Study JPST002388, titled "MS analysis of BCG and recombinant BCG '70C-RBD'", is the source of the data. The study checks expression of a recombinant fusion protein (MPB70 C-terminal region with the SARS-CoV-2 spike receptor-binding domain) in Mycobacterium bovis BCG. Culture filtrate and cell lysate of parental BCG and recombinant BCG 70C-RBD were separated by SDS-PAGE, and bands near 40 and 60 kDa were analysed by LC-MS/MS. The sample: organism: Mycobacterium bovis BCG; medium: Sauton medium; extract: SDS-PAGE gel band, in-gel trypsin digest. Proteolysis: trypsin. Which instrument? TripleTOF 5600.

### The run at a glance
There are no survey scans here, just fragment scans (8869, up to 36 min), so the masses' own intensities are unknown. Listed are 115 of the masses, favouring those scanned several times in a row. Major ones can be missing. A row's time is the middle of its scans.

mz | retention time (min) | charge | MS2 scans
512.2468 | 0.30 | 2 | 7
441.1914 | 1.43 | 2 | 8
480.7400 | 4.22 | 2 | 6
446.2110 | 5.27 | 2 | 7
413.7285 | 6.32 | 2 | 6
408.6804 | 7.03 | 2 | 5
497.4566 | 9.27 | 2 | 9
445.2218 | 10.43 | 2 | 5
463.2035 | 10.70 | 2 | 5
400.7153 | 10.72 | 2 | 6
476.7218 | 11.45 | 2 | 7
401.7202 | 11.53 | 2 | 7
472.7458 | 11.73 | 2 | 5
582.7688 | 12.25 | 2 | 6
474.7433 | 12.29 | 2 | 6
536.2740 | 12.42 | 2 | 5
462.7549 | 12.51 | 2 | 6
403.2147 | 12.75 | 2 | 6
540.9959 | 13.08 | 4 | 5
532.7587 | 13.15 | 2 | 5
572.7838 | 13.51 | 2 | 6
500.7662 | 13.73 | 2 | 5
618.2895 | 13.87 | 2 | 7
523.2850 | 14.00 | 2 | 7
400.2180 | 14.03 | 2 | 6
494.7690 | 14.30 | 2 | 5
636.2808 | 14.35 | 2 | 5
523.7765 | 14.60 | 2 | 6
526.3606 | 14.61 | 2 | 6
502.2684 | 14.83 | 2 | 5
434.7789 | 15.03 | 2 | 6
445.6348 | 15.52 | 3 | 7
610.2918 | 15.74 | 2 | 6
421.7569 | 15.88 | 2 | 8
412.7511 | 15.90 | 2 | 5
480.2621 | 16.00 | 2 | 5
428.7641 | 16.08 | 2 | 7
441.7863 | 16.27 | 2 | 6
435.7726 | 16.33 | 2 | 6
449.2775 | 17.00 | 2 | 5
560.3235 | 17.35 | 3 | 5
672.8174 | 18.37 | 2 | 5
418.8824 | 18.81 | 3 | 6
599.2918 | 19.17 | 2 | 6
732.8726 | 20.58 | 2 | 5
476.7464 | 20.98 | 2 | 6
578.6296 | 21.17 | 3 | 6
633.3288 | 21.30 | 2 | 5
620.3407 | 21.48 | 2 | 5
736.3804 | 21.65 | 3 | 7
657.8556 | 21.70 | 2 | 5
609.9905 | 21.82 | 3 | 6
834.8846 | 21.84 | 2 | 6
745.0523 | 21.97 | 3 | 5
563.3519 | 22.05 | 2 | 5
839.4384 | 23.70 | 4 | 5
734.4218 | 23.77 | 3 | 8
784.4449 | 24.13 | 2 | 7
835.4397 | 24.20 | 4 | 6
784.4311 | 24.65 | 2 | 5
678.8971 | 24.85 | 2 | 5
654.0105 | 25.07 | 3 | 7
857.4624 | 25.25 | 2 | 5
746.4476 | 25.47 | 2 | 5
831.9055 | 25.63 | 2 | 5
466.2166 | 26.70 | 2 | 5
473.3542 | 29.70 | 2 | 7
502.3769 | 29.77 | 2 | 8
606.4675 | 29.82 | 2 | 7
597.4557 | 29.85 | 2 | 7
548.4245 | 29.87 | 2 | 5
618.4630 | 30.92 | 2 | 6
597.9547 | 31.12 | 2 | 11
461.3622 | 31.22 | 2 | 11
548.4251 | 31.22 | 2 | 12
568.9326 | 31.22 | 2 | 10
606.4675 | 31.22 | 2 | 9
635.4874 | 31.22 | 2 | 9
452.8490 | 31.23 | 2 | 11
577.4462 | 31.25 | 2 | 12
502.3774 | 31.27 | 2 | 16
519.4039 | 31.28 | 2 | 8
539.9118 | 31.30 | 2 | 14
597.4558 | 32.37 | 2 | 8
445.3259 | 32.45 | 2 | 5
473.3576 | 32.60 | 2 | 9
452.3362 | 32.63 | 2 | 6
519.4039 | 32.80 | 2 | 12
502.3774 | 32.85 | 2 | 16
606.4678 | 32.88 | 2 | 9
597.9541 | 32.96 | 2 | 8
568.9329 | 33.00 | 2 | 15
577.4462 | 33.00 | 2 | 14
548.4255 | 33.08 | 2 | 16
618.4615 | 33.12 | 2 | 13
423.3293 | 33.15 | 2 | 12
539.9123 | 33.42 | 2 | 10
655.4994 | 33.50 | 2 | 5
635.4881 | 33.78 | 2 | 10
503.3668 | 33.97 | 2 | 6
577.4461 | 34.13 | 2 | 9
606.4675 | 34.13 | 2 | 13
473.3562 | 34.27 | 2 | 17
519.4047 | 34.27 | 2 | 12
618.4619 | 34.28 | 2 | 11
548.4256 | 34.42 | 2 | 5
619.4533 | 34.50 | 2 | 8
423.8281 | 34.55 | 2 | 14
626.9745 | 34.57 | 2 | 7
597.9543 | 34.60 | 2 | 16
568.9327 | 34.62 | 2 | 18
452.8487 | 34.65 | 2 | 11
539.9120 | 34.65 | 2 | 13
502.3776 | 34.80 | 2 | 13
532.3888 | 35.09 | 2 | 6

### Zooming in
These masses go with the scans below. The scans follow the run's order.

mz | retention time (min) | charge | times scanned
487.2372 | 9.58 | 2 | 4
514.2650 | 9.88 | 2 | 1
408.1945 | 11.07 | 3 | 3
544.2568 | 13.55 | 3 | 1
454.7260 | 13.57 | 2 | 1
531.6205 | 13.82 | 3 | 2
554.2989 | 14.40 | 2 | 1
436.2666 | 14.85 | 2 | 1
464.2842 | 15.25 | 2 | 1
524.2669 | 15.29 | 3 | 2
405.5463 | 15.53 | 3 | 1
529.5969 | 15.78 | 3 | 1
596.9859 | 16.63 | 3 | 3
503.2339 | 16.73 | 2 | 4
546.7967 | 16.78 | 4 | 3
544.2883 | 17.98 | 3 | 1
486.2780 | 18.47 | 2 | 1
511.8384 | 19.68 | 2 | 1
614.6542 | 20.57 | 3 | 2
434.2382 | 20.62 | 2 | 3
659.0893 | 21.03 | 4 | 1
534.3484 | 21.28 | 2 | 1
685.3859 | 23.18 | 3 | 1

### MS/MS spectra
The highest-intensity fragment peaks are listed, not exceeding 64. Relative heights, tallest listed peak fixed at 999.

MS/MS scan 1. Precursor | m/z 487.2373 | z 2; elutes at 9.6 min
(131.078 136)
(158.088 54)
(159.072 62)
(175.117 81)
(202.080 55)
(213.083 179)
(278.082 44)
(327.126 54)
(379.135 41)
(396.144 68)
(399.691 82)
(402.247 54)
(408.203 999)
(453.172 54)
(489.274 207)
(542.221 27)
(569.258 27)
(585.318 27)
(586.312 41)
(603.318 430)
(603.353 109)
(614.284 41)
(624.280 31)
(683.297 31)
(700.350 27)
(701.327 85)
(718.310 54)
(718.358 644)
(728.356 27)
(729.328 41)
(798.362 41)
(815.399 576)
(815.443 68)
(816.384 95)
Shortlist: {"SAPDNSQVR": "99%"}
Peak labels: [(408.20, "y7++"), (718.36, "y6"), (815.40, "y7"), (603.32, "y5"), (489.27, "y4"), (701.33, "y6-NH3"), (399.69, "y7-NH3++"), (175.12, "y1"), (202.08, "int(NS)"), (327.13, "int(PDN)"), (402.25, "y3"), (798.36, "y7-NH3"), (542.22, "int(PDNSQ)"), (585.32, "y5-H2O"), (700.35, "y6-H2O")]

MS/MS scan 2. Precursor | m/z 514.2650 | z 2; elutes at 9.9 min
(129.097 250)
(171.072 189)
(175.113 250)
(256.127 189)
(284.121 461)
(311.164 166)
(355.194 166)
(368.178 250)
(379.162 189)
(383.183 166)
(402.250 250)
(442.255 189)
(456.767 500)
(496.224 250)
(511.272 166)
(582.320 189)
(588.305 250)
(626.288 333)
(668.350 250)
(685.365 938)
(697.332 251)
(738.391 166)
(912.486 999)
Shortlist: {"DARPGEVQR": "95%"}
Peak labels: [(912.49, "y8"), (685.37, "y6"), (284.12, "int(PGE)"), (626.29, "b6"), (402.25, "y3"), (588.31, "y5")]

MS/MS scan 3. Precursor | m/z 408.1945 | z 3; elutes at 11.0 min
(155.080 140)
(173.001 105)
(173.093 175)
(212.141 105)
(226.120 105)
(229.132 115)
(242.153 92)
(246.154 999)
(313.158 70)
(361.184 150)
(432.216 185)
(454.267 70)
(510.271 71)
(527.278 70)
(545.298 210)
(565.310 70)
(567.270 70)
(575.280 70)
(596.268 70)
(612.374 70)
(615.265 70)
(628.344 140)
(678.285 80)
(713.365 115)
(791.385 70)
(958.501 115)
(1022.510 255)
Shortlist: {"AESDKM[+15.9949]LADAR": "99%"}
Peak labels: [(246.15, "y2"), (1022.51, "y9"), (545.30, "y5"), (432.22, "y4"), (173.09, "a2"), (361.18, "y3"), (229.13, "y2-NH3"), (678.29, "b6"), (567.27, "y10-H2O++")]

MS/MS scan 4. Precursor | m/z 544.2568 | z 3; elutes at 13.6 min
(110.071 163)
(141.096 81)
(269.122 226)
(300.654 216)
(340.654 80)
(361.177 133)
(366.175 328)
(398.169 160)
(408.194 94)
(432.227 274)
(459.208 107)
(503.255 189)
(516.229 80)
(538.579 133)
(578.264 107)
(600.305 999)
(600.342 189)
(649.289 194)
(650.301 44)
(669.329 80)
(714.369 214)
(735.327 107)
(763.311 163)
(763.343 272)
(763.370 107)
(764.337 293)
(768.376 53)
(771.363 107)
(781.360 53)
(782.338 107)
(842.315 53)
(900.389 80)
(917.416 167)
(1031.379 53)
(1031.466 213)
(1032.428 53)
Shortlist: {"DLHPDANPGNPAAGER": "99%"}
Peak labels: [(600.31, "y6"), (366.18, "b3"), (432.23, "y4"), (763.34, "b7"), (269.12, "int(NPG)"), (300.65, "y6++"), (1031.47, "b10"), (649.29, "b6"), (503.26, "y5"), (917.42, "b9"), (110.07, "H immonium"), (361.18, "y3"), (538.58, "parent-NH3+++"), (771.36, "y8"), (459.21, "b9++"), (578.26, "b5"), (516.23, "b10++"), (900.39, "b9-NH3")]

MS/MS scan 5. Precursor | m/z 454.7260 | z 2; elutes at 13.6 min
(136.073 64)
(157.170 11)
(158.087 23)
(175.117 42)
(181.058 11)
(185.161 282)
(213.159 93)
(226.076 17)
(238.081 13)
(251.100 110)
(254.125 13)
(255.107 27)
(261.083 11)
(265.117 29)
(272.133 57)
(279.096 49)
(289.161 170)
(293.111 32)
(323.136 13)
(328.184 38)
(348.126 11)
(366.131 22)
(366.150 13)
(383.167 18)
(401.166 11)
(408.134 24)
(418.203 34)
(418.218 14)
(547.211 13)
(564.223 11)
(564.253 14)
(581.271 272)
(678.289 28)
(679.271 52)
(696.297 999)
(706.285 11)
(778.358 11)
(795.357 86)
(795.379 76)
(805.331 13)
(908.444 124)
Shortlist: {"LVDYENR": "99%"}
Peak labels: [(696.30, "y5"), (185.16, "a2"), (581.27, "y4"), (289.16, "y2"), (908.44, "parent"), (251.10, "int(DY-CO)"), (213.16, "b2"), (795.36, "y6"), (136.07, "Y immonium"), (272.13, "y2-NH3"), (679.27, "y5-NH3"), (279.10, "int(DY)"), (175.12, "y1"), (328.18, "b3"), (418.20, "y3"), (293.11, "int(YE)"), (265.12, "int(YE-CO)"), (678.29, "y5-H2O")]

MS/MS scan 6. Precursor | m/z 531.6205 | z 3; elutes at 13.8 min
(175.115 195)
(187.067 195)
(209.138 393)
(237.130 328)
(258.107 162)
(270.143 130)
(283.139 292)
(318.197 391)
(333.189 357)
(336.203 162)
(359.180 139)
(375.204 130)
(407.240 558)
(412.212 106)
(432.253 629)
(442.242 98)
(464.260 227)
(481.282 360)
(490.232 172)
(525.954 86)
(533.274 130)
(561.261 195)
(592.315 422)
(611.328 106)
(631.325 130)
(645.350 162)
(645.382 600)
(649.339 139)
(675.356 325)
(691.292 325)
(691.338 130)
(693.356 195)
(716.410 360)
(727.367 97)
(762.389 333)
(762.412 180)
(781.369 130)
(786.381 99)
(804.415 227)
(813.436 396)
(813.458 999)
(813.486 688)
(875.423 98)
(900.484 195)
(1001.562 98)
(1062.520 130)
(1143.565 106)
Shortlist: {"HVVAGQTSPANVVGTR": "99%"}
Peak labels: [(813.46, "y8"), (432.25, "y4"), (407.24, "b4"), (592.32, "b6"), (209.14, "a2"), (318.20, "b3-H2O"), (716.41, "y7"), (333.19, "y3"), (762.39, "b8-H2O"), (237.13, "b2"), (675.36, "b7-H2O"), (283.14, "int(PAN)"), (464.26, "b5"), (693.36, "b7"), (900.48, "y9"), (336.20, "b3"), (1062.52, "b11"), (442.24, "y9-NH3++"), (525.95, "parent-NH3+++")]

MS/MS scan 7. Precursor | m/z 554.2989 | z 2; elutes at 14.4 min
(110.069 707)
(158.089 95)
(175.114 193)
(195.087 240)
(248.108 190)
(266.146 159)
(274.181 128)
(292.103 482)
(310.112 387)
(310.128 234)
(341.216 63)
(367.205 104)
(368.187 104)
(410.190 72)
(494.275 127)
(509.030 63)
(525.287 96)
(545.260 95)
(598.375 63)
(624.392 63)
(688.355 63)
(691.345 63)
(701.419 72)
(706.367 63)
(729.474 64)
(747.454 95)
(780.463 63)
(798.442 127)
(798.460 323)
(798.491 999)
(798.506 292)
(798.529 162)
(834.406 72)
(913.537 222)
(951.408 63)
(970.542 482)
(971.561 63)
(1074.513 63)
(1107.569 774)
Shortlist: {"HGDPSVLQVR": "99%"}
Peak labels: [(798.49, "y7"), (110.07, "H immonium"), (292.10, "b3-H2O"), (970.54, "y9"), (310.11, "b3"), (195.09, "b2"), (274.18, "y2"), (158.09, "y1-NH3"), (701.42, "y6"), (834.41, "b8"), (341.22, "int(VLQ)"), (688.36, "b7-H2O"), (780.46, "y7-H2O")]

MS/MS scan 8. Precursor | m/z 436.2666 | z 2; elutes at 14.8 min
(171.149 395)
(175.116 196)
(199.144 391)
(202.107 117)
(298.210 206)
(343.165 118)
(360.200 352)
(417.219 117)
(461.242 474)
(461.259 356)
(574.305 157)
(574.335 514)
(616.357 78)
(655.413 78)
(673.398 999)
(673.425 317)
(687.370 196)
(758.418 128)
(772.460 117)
Shortlist: {"VVVLTGAGR": "90%"}
Peak labels: [(673.40, "y7"), (574.34, "y6"), (461.24, "y5"), (171.15, "a2"), (199.14, "b2"), (360.20, "y4"), (298.21, "b3"), (175.12, "y1"), (343.17, "y4-NH3"), (772.46, "y8")]

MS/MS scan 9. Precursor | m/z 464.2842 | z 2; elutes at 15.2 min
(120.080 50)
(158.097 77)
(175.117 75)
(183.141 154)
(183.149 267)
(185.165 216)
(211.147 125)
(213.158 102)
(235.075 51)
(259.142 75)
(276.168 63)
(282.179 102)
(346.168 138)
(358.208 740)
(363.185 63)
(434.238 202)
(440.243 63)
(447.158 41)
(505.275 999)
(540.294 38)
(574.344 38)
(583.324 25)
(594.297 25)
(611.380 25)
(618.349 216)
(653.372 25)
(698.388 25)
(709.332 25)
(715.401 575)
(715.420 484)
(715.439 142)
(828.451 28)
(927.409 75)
Shortlist: {"VIPIAASTR": "99%"}
Peak labels: [(505.28, "y5"), (358.21, "y7++"), (715.40, "y7"), (185.17, "a2"), (618.35, "y6"), (434.24, "y4"), (346.17, "y3-NH3"), (282.18, "int(PIA)"), (213.16, "b2"), (175.12, "y1"), (259.14, "y2-NH3"), (276.17, "y2"), (698.39, "y7-NH3")]

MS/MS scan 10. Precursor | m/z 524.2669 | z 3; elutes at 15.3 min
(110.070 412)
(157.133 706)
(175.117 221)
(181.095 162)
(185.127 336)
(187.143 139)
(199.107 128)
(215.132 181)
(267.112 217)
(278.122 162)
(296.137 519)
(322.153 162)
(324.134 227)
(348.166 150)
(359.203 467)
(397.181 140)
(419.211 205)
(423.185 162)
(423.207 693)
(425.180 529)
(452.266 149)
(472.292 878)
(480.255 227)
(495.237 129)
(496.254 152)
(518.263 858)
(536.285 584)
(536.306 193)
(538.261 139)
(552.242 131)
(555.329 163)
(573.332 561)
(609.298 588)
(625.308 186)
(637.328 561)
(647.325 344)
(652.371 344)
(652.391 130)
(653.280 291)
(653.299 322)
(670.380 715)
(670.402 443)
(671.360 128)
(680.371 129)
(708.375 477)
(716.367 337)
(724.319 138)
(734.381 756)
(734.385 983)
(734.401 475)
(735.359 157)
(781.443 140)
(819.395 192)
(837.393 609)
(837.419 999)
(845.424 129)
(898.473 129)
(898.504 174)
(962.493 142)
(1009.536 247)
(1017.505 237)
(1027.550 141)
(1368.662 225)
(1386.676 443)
Shortlist: {"ALTGHEVEPTLTM[+15.9949]R": "99%"}
Peak labels: [(837.42, "b8"), (734.39, "y6"), (518.26, "b10++"), (157.13, "a2"), (423.21, "y3"), (609.30, "b6"), (536.29, "y4"), (637.33, "y5"), (573.33, "y5-CH4SO"), (425.18, "int(TGHE)"), (296.14, "int(TGH)"), (708.38, "b7"), (359.20, "y3-CH4SO"), (1386.68, "y12"), (110.07, "H immonium"), (716.37, "y6-H2O"), (185.13, "b2"), (1017.51, "b10-H2O"), (480.26, "b5"), (1368.66, "y12-H2O"), (175.12, "y1"), (419.21, "b8++"), (819.40, "b8-H2O"), (278.12, "int(TGH-H2O)"), (181.10, "int(PT-H2O)"), (322.15, "y2"), (962.49, "y8"), (680.37, "a7"), (845.42, "y7-H2O"), (199.11, "int(PT)")]

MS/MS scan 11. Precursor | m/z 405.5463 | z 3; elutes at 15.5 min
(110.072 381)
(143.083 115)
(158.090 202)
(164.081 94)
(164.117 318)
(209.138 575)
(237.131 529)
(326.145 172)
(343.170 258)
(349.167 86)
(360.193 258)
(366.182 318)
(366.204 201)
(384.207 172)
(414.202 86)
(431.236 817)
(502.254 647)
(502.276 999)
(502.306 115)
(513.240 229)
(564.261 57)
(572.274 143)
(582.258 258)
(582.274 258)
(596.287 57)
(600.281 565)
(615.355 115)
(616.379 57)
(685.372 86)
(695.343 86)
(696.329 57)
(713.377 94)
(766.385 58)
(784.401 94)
Shortlist: {"HVFESLAANAR": "99%"}
Peak labels: [(502.28, "y5"), (431.24, "y4"), (209.14, "a2"), (600.28, "b5"), (237.13, "b2"), (110.07, "H immonium"), (343.17, "y3-NH3"), (360.19, "y3"), (582.27, "b5-H2O"), (513.24, "b4"), (158.09, "y1-NH3"), (384.21, "b3"), (143.08, "int(AA)"), (615.36, "y6"), (784.40, "b7"), (414.20, "y4-NH3"), (685.37, "y7-NH3"), (695.34, "b6-H2O"), (766.39, "b7-H2O")]

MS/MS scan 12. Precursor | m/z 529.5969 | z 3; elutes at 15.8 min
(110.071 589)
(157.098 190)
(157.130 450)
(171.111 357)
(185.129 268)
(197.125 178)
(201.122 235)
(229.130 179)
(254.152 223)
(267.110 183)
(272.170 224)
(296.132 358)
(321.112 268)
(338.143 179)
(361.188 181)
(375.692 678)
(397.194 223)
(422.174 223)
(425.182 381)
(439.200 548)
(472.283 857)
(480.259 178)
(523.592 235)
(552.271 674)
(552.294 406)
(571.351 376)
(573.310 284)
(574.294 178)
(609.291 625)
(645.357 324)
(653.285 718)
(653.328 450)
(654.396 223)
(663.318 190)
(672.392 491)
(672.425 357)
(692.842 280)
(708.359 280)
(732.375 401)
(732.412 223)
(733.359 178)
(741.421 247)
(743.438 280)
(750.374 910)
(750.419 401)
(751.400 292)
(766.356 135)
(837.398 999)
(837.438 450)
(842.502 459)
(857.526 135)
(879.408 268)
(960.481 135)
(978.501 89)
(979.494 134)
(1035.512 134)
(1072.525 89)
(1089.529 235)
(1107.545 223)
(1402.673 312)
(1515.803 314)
Relative to scan 10, this peptide measures about 15.99 Da heavier. Shared peaks include scan 10's b2, b5, b6 and b7. Moved by the same mass: scan 10's y2 to 338.14, y3 to 439.20, y4 to 552.27, y5 to 653.33, y6 to 750.37.
Shortlist: {"ALTGHEVEPTLTM[+31.9898]R": "85%"}
Peak labels: [(837.40, "b8"), (750.37, "y6"), (375.69, "y6++"), (552.27, "y4"), (609.29, "b6"), (110.07, "H immonium"), (439.20, "y3"), (157.13, "a2"), (653.33, "y5"), (732.38, "y6-H2O"), (296.13, "int(TGH)"), (1402.67, "y12"), (692.84, "y12-H2O++"), (708.36, "b7"), (185.13, "b2"), (879.41, "y7"), (523.59, "parent-H2O+++"), (1089.53, "y9-H2O"), (422.17, "y3-NH3"), (1107.55, "y9"), (267.11, "int(HE)"), (338.14, "y2"), (480.26, "b5"), (733.36, "y6-NH3"), (960.48, "y8-H2O"), (1035.51, "b10"), (978.50, "y8")]

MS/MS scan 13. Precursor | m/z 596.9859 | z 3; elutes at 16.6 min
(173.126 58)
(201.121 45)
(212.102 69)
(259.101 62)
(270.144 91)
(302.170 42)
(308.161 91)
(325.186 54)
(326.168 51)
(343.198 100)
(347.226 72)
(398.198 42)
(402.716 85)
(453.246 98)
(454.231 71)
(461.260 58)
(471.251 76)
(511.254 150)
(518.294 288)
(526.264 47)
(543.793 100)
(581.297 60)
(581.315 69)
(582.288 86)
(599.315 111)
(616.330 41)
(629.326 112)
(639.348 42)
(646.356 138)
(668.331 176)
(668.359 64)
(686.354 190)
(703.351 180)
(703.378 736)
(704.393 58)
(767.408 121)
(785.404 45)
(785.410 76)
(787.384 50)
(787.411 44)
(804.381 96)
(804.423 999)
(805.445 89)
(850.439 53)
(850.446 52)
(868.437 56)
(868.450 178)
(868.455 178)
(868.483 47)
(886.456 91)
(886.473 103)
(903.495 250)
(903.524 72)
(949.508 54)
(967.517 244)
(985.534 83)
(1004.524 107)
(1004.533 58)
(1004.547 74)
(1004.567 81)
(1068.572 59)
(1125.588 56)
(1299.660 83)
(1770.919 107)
Shortlist: {"QTLQGASVTVTGQGNSLK": "99%"}
Peak labels: [(804.42, "y8"), (703.38, "y7"), (518.29, "y5"), (903.50, "y9"), (967.52, "b10-H2O"), (686.35, "b7"), (868.45, "b9-H2O"), (668.33, "b7-H2O"), (511.25, "b5-NH3"), (646.36, "y6"), (767.41, "b8-H2O"), (629.33, "y6-NH3"), (599.32, "b6"), (543.79, "y11-NH3++"), (343.20, "b3"), (453.25, "b4-H2O"), (886.46, "b9"), (582.29, "b6-NH3"), (402.72, "y8++"), (985.53, "b10"), (785.41, "b8"), (471.25, "b4"), (347.23, "y3"), (454.23, "b4-NH3"), (212.10, "b2-H2O"), (581.30, "b6-H2O"), (1068.57, "b11-H2O"), (1004.53, "y10"), (1125.59, "b12-H2O"), (325.19, "b3-H2O"), (326.17, "b3-NH3"), (787.38, "y8-NH3"), (302.17, "int(TVT)")]

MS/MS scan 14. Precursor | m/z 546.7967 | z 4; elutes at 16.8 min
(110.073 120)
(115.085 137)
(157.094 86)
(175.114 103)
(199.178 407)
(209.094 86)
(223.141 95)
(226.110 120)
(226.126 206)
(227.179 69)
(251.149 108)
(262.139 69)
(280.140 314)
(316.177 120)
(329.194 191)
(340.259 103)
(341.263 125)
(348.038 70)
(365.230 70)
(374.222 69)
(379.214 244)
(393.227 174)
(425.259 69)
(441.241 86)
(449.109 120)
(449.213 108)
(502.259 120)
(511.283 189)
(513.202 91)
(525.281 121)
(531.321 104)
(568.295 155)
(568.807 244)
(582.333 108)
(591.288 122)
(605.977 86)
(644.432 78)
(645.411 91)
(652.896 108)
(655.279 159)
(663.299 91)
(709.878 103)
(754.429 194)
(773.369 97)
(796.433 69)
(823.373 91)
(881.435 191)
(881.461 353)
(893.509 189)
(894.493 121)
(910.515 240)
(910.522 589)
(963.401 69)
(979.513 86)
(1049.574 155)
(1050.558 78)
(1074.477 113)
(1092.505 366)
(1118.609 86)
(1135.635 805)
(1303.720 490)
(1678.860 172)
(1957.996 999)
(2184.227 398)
Shortlist: {"LIAAHLM[+15.9949]DPAPQPSQLRPGR": "90%"}
Peak labels: [(1958.00, "y18"), (1135.64, "y10"), (910.52, "y8"), (1303.72, "y12"), (199.18, "a2"), (881.46, "b8"), (280.14, "int(AAH)"), (379.21, "y10+++"), (329.19, "y3"), (893.51, "y8-NH3"), (511.28, "y9-NH3++"), (393.23, "int(IAAH)"), (1678.86, "y15"), (525.28, "b10++"), (110.07, "H immonium"), (582.33, "int(PSQLR)"), (251.15, "int(HL)"), (709.88, "y13++"), (1118.61, "y10-NH3"), (605.98, "y16+++"), (979.51, "y18++"), (227.18, "b2"), (796.43, "y7-NH3")]

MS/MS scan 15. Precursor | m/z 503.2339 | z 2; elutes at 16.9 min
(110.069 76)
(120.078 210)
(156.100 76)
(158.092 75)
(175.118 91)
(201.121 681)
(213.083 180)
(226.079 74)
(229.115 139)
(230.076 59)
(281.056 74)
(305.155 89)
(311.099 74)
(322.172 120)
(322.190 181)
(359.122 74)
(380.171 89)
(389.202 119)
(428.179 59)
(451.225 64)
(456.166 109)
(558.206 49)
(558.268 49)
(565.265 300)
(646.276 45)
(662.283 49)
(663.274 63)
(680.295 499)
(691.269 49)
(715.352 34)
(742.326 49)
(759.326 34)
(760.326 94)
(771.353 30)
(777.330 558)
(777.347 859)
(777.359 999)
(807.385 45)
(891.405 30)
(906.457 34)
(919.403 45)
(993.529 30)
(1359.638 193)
Shortlist: {"DIPDNEFR": "99%"}
Peak labels: [(777.35, "y6"), (201.12, "a2"), (680.30, "y5"), (565.27, "y4"), (120.08, "F immonium"), (322.19, "y2"), (229.12, "b2"), (456.17, "int(PDNE)"), (760.33, "y6-NH3"), (175.12, "y1"), (305.16, "y2-NH3"), (380.17, "y6-H2O++"), (158.09, "y1-NH3"), (451.23, "y3"), (663.27, "y5-NH3"), (230.08, "int(DN)"), (662.28, "y5-H2O"), (759.33, "y6-H2O")]

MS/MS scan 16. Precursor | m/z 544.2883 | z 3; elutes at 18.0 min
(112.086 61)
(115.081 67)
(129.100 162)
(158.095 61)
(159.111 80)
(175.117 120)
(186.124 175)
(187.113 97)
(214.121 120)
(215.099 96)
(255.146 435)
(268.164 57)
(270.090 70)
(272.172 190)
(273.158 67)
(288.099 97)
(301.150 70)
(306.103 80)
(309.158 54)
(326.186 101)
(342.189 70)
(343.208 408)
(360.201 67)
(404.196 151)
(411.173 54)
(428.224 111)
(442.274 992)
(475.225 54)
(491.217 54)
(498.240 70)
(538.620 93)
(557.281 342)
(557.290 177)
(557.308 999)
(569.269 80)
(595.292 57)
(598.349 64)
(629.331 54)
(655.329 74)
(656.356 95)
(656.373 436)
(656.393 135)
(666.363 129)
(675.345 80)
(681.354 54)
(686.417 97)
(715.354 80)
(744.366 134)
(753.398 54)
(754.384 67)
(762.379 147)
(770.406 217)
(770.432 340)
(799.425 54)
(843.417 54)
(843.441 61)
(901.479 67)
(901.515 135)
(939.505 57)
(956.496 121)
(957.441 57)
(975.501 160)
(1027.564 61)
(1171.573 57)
Shortlist: {"GKW[+31.9898]SLASVNVDVAPR": "90%"}
Peak labels: [(557.31, "y5"), (442.27, "y4"), (656.37, "y6"), (255.15, "y2-NH3"), (343.21, "y3"), (770.41, "y7"), (272.17, "y2"), (186.12, "b2"), (975.50, "b9"), (404.20, "b3"), (762.38, "b7"), (744.37, "b7-H2O"), (175.12, "y1"), (214.12, "int(VN)"), (326.19, "y3-NH3"), (538.62, "parent-NH3+++"), (675.35, "b6"), (301.15, "int(SVN)"), (158.10, "y1-NH3"), (112.09, "R-NH3 immonium"), (843.44, "b8-H2O"), (1027.56, "y10"), (268.16, "int(VAP)"), (595.29, "b11++"), (939.51, "y9-NH3"), (1171.57, "b11-H2O"), (491.22, "b4"), (753.40, "y7-NH3")]

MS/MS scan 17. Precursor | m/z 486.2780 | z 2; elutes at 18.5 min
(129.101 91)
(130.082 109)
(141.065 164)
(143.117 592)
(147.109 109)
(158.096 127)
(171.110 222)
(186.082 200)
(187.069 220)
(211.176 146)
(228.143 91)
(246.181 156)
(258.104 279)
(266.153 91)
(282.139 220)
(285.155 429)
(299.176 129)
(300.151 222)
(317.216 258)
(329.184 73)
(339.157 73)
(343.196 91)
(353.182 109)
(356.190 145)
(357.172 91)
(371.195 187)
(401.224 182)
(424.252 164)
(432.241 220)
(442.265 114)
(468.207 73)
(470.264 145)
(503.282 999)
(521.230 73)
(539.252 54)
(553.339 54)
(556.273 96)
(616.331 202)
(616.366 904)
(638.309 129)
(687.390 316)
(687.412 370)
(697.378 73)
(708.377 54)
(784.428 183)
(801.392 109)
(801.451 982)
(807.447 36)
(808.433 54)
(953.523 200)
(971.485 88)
Shortlist: {"GLNALADAVK": "99%"}
Peak labels: [(503.28, "y5"), (801.45, "y8"), (616.37, "y6"), (143.12, "a2"), (285.16, "b3"), (687.41, "y7"), (317.22, "y3"), (171.11, "b2"), (187.07, "int(AD)"), (432.24, "y4"), (784.43, "y8-NH3"), (401.22, "y8++"), (246.18, "y2"), (356.19, "b4"), (638.31, "b7-NH3"), (129.10, "y1-H2O"), (708.38, "b8-H2O"), (808.43, "b9-NH3"), (807.45, "b9-H2O")]

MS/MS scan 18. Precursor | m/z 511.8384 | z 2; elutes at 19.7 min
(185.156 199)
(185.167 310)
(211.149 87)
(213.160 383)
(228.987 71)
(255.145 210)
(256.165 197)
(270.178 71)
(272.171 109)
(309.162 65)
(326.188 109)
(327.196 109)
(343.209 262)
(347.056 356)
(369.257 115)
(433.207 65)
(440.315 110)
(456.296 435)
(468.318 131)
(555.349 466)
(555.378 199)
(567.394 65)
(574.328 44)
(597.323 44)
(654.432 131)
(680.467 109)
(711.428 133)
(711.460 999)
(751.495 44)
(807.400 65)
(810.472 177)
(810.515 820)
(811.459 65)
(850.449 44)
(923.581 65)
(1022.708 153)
Shortlist: {"VIVGVVLAPR": "99%"}
Peak labels: [(711.46, "y7"), (810.52, "y8"), (456.30, "y4"), (213.16, "b2"), (185.17, "a2"), (343.21, "y3"), (255.15, "y2-NH3"), (256.17, "int(VGV)"), (468.32, "b5"), (654.43, "y6"), (369.26, "b4"), (326.19, "y3-NH3"), (272.17, "y2"), (680.47, "b7"), (567.39, "b6"), (751.50, "b8")]

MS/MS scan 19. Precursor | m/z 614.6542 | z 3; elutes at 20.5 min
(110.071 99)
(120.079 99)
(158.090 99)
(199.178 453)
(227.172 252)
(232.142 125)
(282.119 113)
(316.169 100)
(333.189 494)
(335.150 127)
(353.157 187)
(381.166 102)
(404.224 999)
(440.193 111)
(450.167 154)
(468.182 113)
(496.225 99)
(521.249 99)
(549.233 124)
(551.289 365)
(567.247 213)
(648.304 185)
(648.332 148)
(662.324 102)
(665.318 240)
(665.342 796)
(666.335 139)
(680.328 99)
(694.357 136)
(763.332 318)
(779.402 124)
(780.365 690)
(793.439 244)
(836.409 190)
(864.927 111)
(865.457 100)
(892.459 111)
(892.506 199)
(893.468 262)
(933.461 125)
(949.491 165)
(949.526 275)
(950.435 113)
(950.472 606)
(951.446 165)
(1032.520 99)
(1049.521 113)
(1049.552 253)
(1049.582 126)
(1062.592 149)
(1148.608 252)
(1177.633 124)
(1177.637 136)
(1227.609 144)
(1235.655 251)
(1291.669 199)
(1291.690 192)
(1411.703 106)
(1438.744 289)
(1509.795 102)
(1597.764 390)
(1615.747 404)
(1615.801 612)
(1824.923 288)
Shortlist: {"LLADGHSVVGLDNFATGR": "99%"}
Peak labels: [(404.22, "y4"), (665.34, "y6"), (780.37, "y7"), (1615.80, "y16"), (950.47, "y9"), (333.19, "y3"), (199.18, "a2"), (1597.76, "y16-H2O"), (551.29, "y5"), (763.33, "y7-NH3"), (1438.74, "b14"), (949.53, "b10"), (893.47, "y8"), (1049.55, "y10"), (227.17, "b2"), (1148.61, "y11"), (1235.66, "y12"), (793.44, "b8"), (892.51, "b9"), (1291.67, "b13"), (648.30, "y6-NH3"), (1062.59, "b11"), (694.36, "b7"), (933.46, "y9-NH3"), (232.14, "y2"), (1177.63, "b12"), (282.12, "int(GHS)"), (864.93, "y17++"), (1411.70, "y14-H2O"), (1509.80, "b15"), (316.17, "y3-NH3"), (1032.52, "y10-NH3"), (110.07, "H immonium"), (120.08, "F immonium"), (158.09, "y1-NH3")]

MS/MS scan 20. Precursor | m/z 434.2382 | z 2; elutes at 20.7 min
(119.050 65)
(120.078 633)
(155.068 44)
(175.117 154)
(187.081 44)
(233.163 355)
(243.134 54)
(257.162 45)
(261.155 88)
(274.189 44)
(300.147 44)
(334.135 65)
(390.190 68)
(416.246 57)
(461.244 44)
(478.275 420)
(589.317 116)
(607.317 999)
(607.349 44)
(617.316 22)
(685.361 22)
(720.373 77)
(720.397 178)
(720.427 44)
Shortlist: {"FLEGFVR": "99%"}
Peak labels: [(607.32, "y5"), (120.08, "F immonium"), (478.28, "y4"), (233.16, "a2"), (720.40, "y6"), (175.12, "y1"), (261.16, "b2"), (334.14, "int(EGF)"), (243.13, "int(LE)"), (257.16, "y2-NH3"), (274.19, "y2"), (461.24, "y4-NH3")]

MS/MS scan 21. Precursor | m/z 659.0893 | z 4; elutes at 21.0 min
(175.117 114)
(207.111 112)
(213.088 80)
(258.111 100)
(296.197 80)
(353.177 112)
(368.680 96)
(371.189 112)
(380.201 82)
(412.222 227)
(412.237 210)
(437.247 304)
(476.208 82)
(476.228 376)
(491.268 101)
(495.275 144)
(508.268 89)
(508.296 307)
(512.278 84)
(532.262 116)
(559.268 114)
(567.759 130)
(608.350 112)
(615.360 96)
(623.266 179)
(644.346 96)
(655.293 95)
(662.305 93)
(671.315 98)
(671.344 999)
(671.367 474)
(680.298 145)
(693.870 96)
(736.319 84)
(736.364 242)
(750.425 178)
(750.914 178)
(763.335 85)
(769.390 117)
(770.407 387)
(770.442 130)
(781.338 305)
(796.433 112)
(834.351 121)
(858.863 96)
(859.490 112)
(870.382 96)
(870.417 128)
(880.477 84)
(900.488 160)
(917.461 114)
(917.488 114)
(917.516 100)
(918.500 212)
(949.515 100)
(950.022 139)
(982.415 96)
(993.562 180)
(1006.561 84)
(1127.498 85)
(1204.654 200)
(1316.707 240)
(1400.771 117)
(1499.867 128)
Shortlist: {"IPLYQIHQPNPVVPDSVIM[+15.9949]PGM[+15.9949]R": "90%"}
Peak labels: [(476.23, "y4"), (1204.65, "b10"), (993.56, "b8"), (623.27, "y5"), (750.43, "b13++"), (950.02, "b17++ isotope"), (1400.77, "b12"), (559.27, "y5-CH4SO"), (175.12, "y1"), (949.52, "b17++"), (368.68, "y6++"), (615.36, "b5")]

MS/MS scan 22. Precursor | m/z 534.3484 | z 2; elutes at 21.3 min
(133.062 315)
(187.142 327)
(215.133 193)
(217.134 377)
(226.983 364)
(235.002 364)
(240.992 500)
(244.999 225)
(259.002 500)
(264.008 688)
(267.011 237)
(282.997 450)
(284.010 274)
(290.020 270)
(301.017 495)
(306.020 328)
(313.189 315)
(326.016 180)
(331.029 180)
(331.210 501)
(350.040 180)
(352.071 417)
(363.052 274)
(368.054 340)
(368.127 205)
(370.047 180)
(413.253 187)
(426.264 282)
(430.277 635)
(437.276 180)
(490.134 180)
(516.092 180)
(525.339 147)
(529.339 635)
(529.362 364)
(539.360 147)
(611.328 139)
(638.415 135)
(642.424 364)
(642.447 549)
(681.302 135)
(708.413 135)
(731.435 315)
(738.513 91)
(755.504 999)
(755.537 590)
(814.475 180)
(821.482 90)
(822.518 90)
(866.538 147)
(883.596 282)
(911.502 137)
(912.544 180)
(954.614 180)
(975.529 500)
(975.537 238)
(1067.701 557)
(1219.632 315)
Shortlist: {"LAQLLVVGVR": "99%"}
Peak labels: [(755.50, "y7"), (430.28, "y4"), (529.34, "y5"), (331.21, "y3"), (642.42, "y6"), (313.19, "b3"), (426.26, "b4"), (413.25, "y4-NH3"), (954.61, "y9"), (525.34, "parent-H2O++"), (539.36, "b5"), (866.54, "y8-NH3"), (638.42, "b6")]

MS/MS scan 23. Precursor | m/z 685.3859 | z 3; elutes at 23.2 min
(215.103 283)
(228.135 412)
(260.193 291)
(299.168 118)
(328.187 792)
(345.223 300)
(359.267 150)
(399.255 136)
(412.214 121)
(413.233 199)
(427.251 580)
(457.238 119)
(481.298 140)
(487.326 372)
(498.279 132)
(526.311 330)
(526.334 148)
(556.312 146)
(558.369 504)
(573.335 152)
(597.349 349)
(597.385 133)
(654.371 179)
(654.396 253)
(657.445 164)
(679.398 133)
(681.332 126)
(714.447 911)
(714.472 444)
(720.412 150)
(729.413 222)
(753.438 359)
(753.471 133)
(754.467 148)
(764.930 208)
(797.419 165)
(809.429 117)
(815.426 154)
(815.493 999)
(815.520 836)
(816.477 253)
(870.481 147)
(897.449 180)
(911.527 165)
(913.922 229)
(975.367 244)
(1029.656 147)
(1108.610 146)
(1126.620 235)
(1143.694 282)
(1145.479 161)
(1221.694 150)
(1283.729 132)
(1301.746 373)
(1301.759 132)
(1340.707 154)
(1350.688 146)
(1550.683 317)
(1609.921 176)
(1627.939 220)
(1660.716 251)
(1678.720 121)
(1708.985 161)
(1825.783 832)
Shortlist: not identified

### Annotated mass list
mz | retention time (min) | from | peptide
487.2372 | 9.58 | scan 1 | SAPDNSQVR
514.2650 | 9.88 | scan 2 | DARPGEVQR
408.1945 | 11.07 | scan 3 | AESDKM[+15.9949]LADAR
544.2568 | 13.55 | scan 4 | DLHPDANPGNPAAGER
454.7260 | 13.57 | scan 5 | LVDYENR
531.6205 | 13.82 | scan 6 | HVVAGQTSPANVVGTR
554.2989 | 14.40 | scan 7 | HGDPSVLQVR
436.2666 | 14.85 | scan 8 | VVVLTGAGR
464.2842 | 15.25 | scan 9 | VIPIAASTR
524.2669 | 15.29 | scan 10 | ALTGHEVEPTLTM[+15.9949]R
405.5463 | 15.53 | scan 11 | HVFESLAANAR
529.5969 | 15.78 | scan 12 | ALTGHEVEPTLTM[+31.9898]R
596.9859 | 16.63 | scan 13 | QTLQGASVTVTGQGNSLK
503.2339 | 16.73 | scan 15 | DIPDNEFR
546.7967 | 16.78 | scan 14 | LIAAHLM[+15.9949]DPAPQPSQLRPGR
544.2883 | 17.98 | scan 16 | GKW[+31.9898]SLASVNVDVAPR
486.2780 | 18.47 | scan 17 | GLNALADAVK
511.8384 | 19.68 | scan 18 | VIVGVVLAPR
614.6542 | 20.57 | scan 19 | LLADGHSVVGLDNFATGR
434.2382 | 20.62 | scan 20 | FLEGFVR
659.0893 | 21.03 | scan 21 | IPLYQIHQPNPVVPDSVIM[+15.9949]PGM[+15.9949]R
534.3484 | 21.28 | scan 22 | LAQLLVVGVR
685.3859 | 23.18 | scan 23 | unlabelled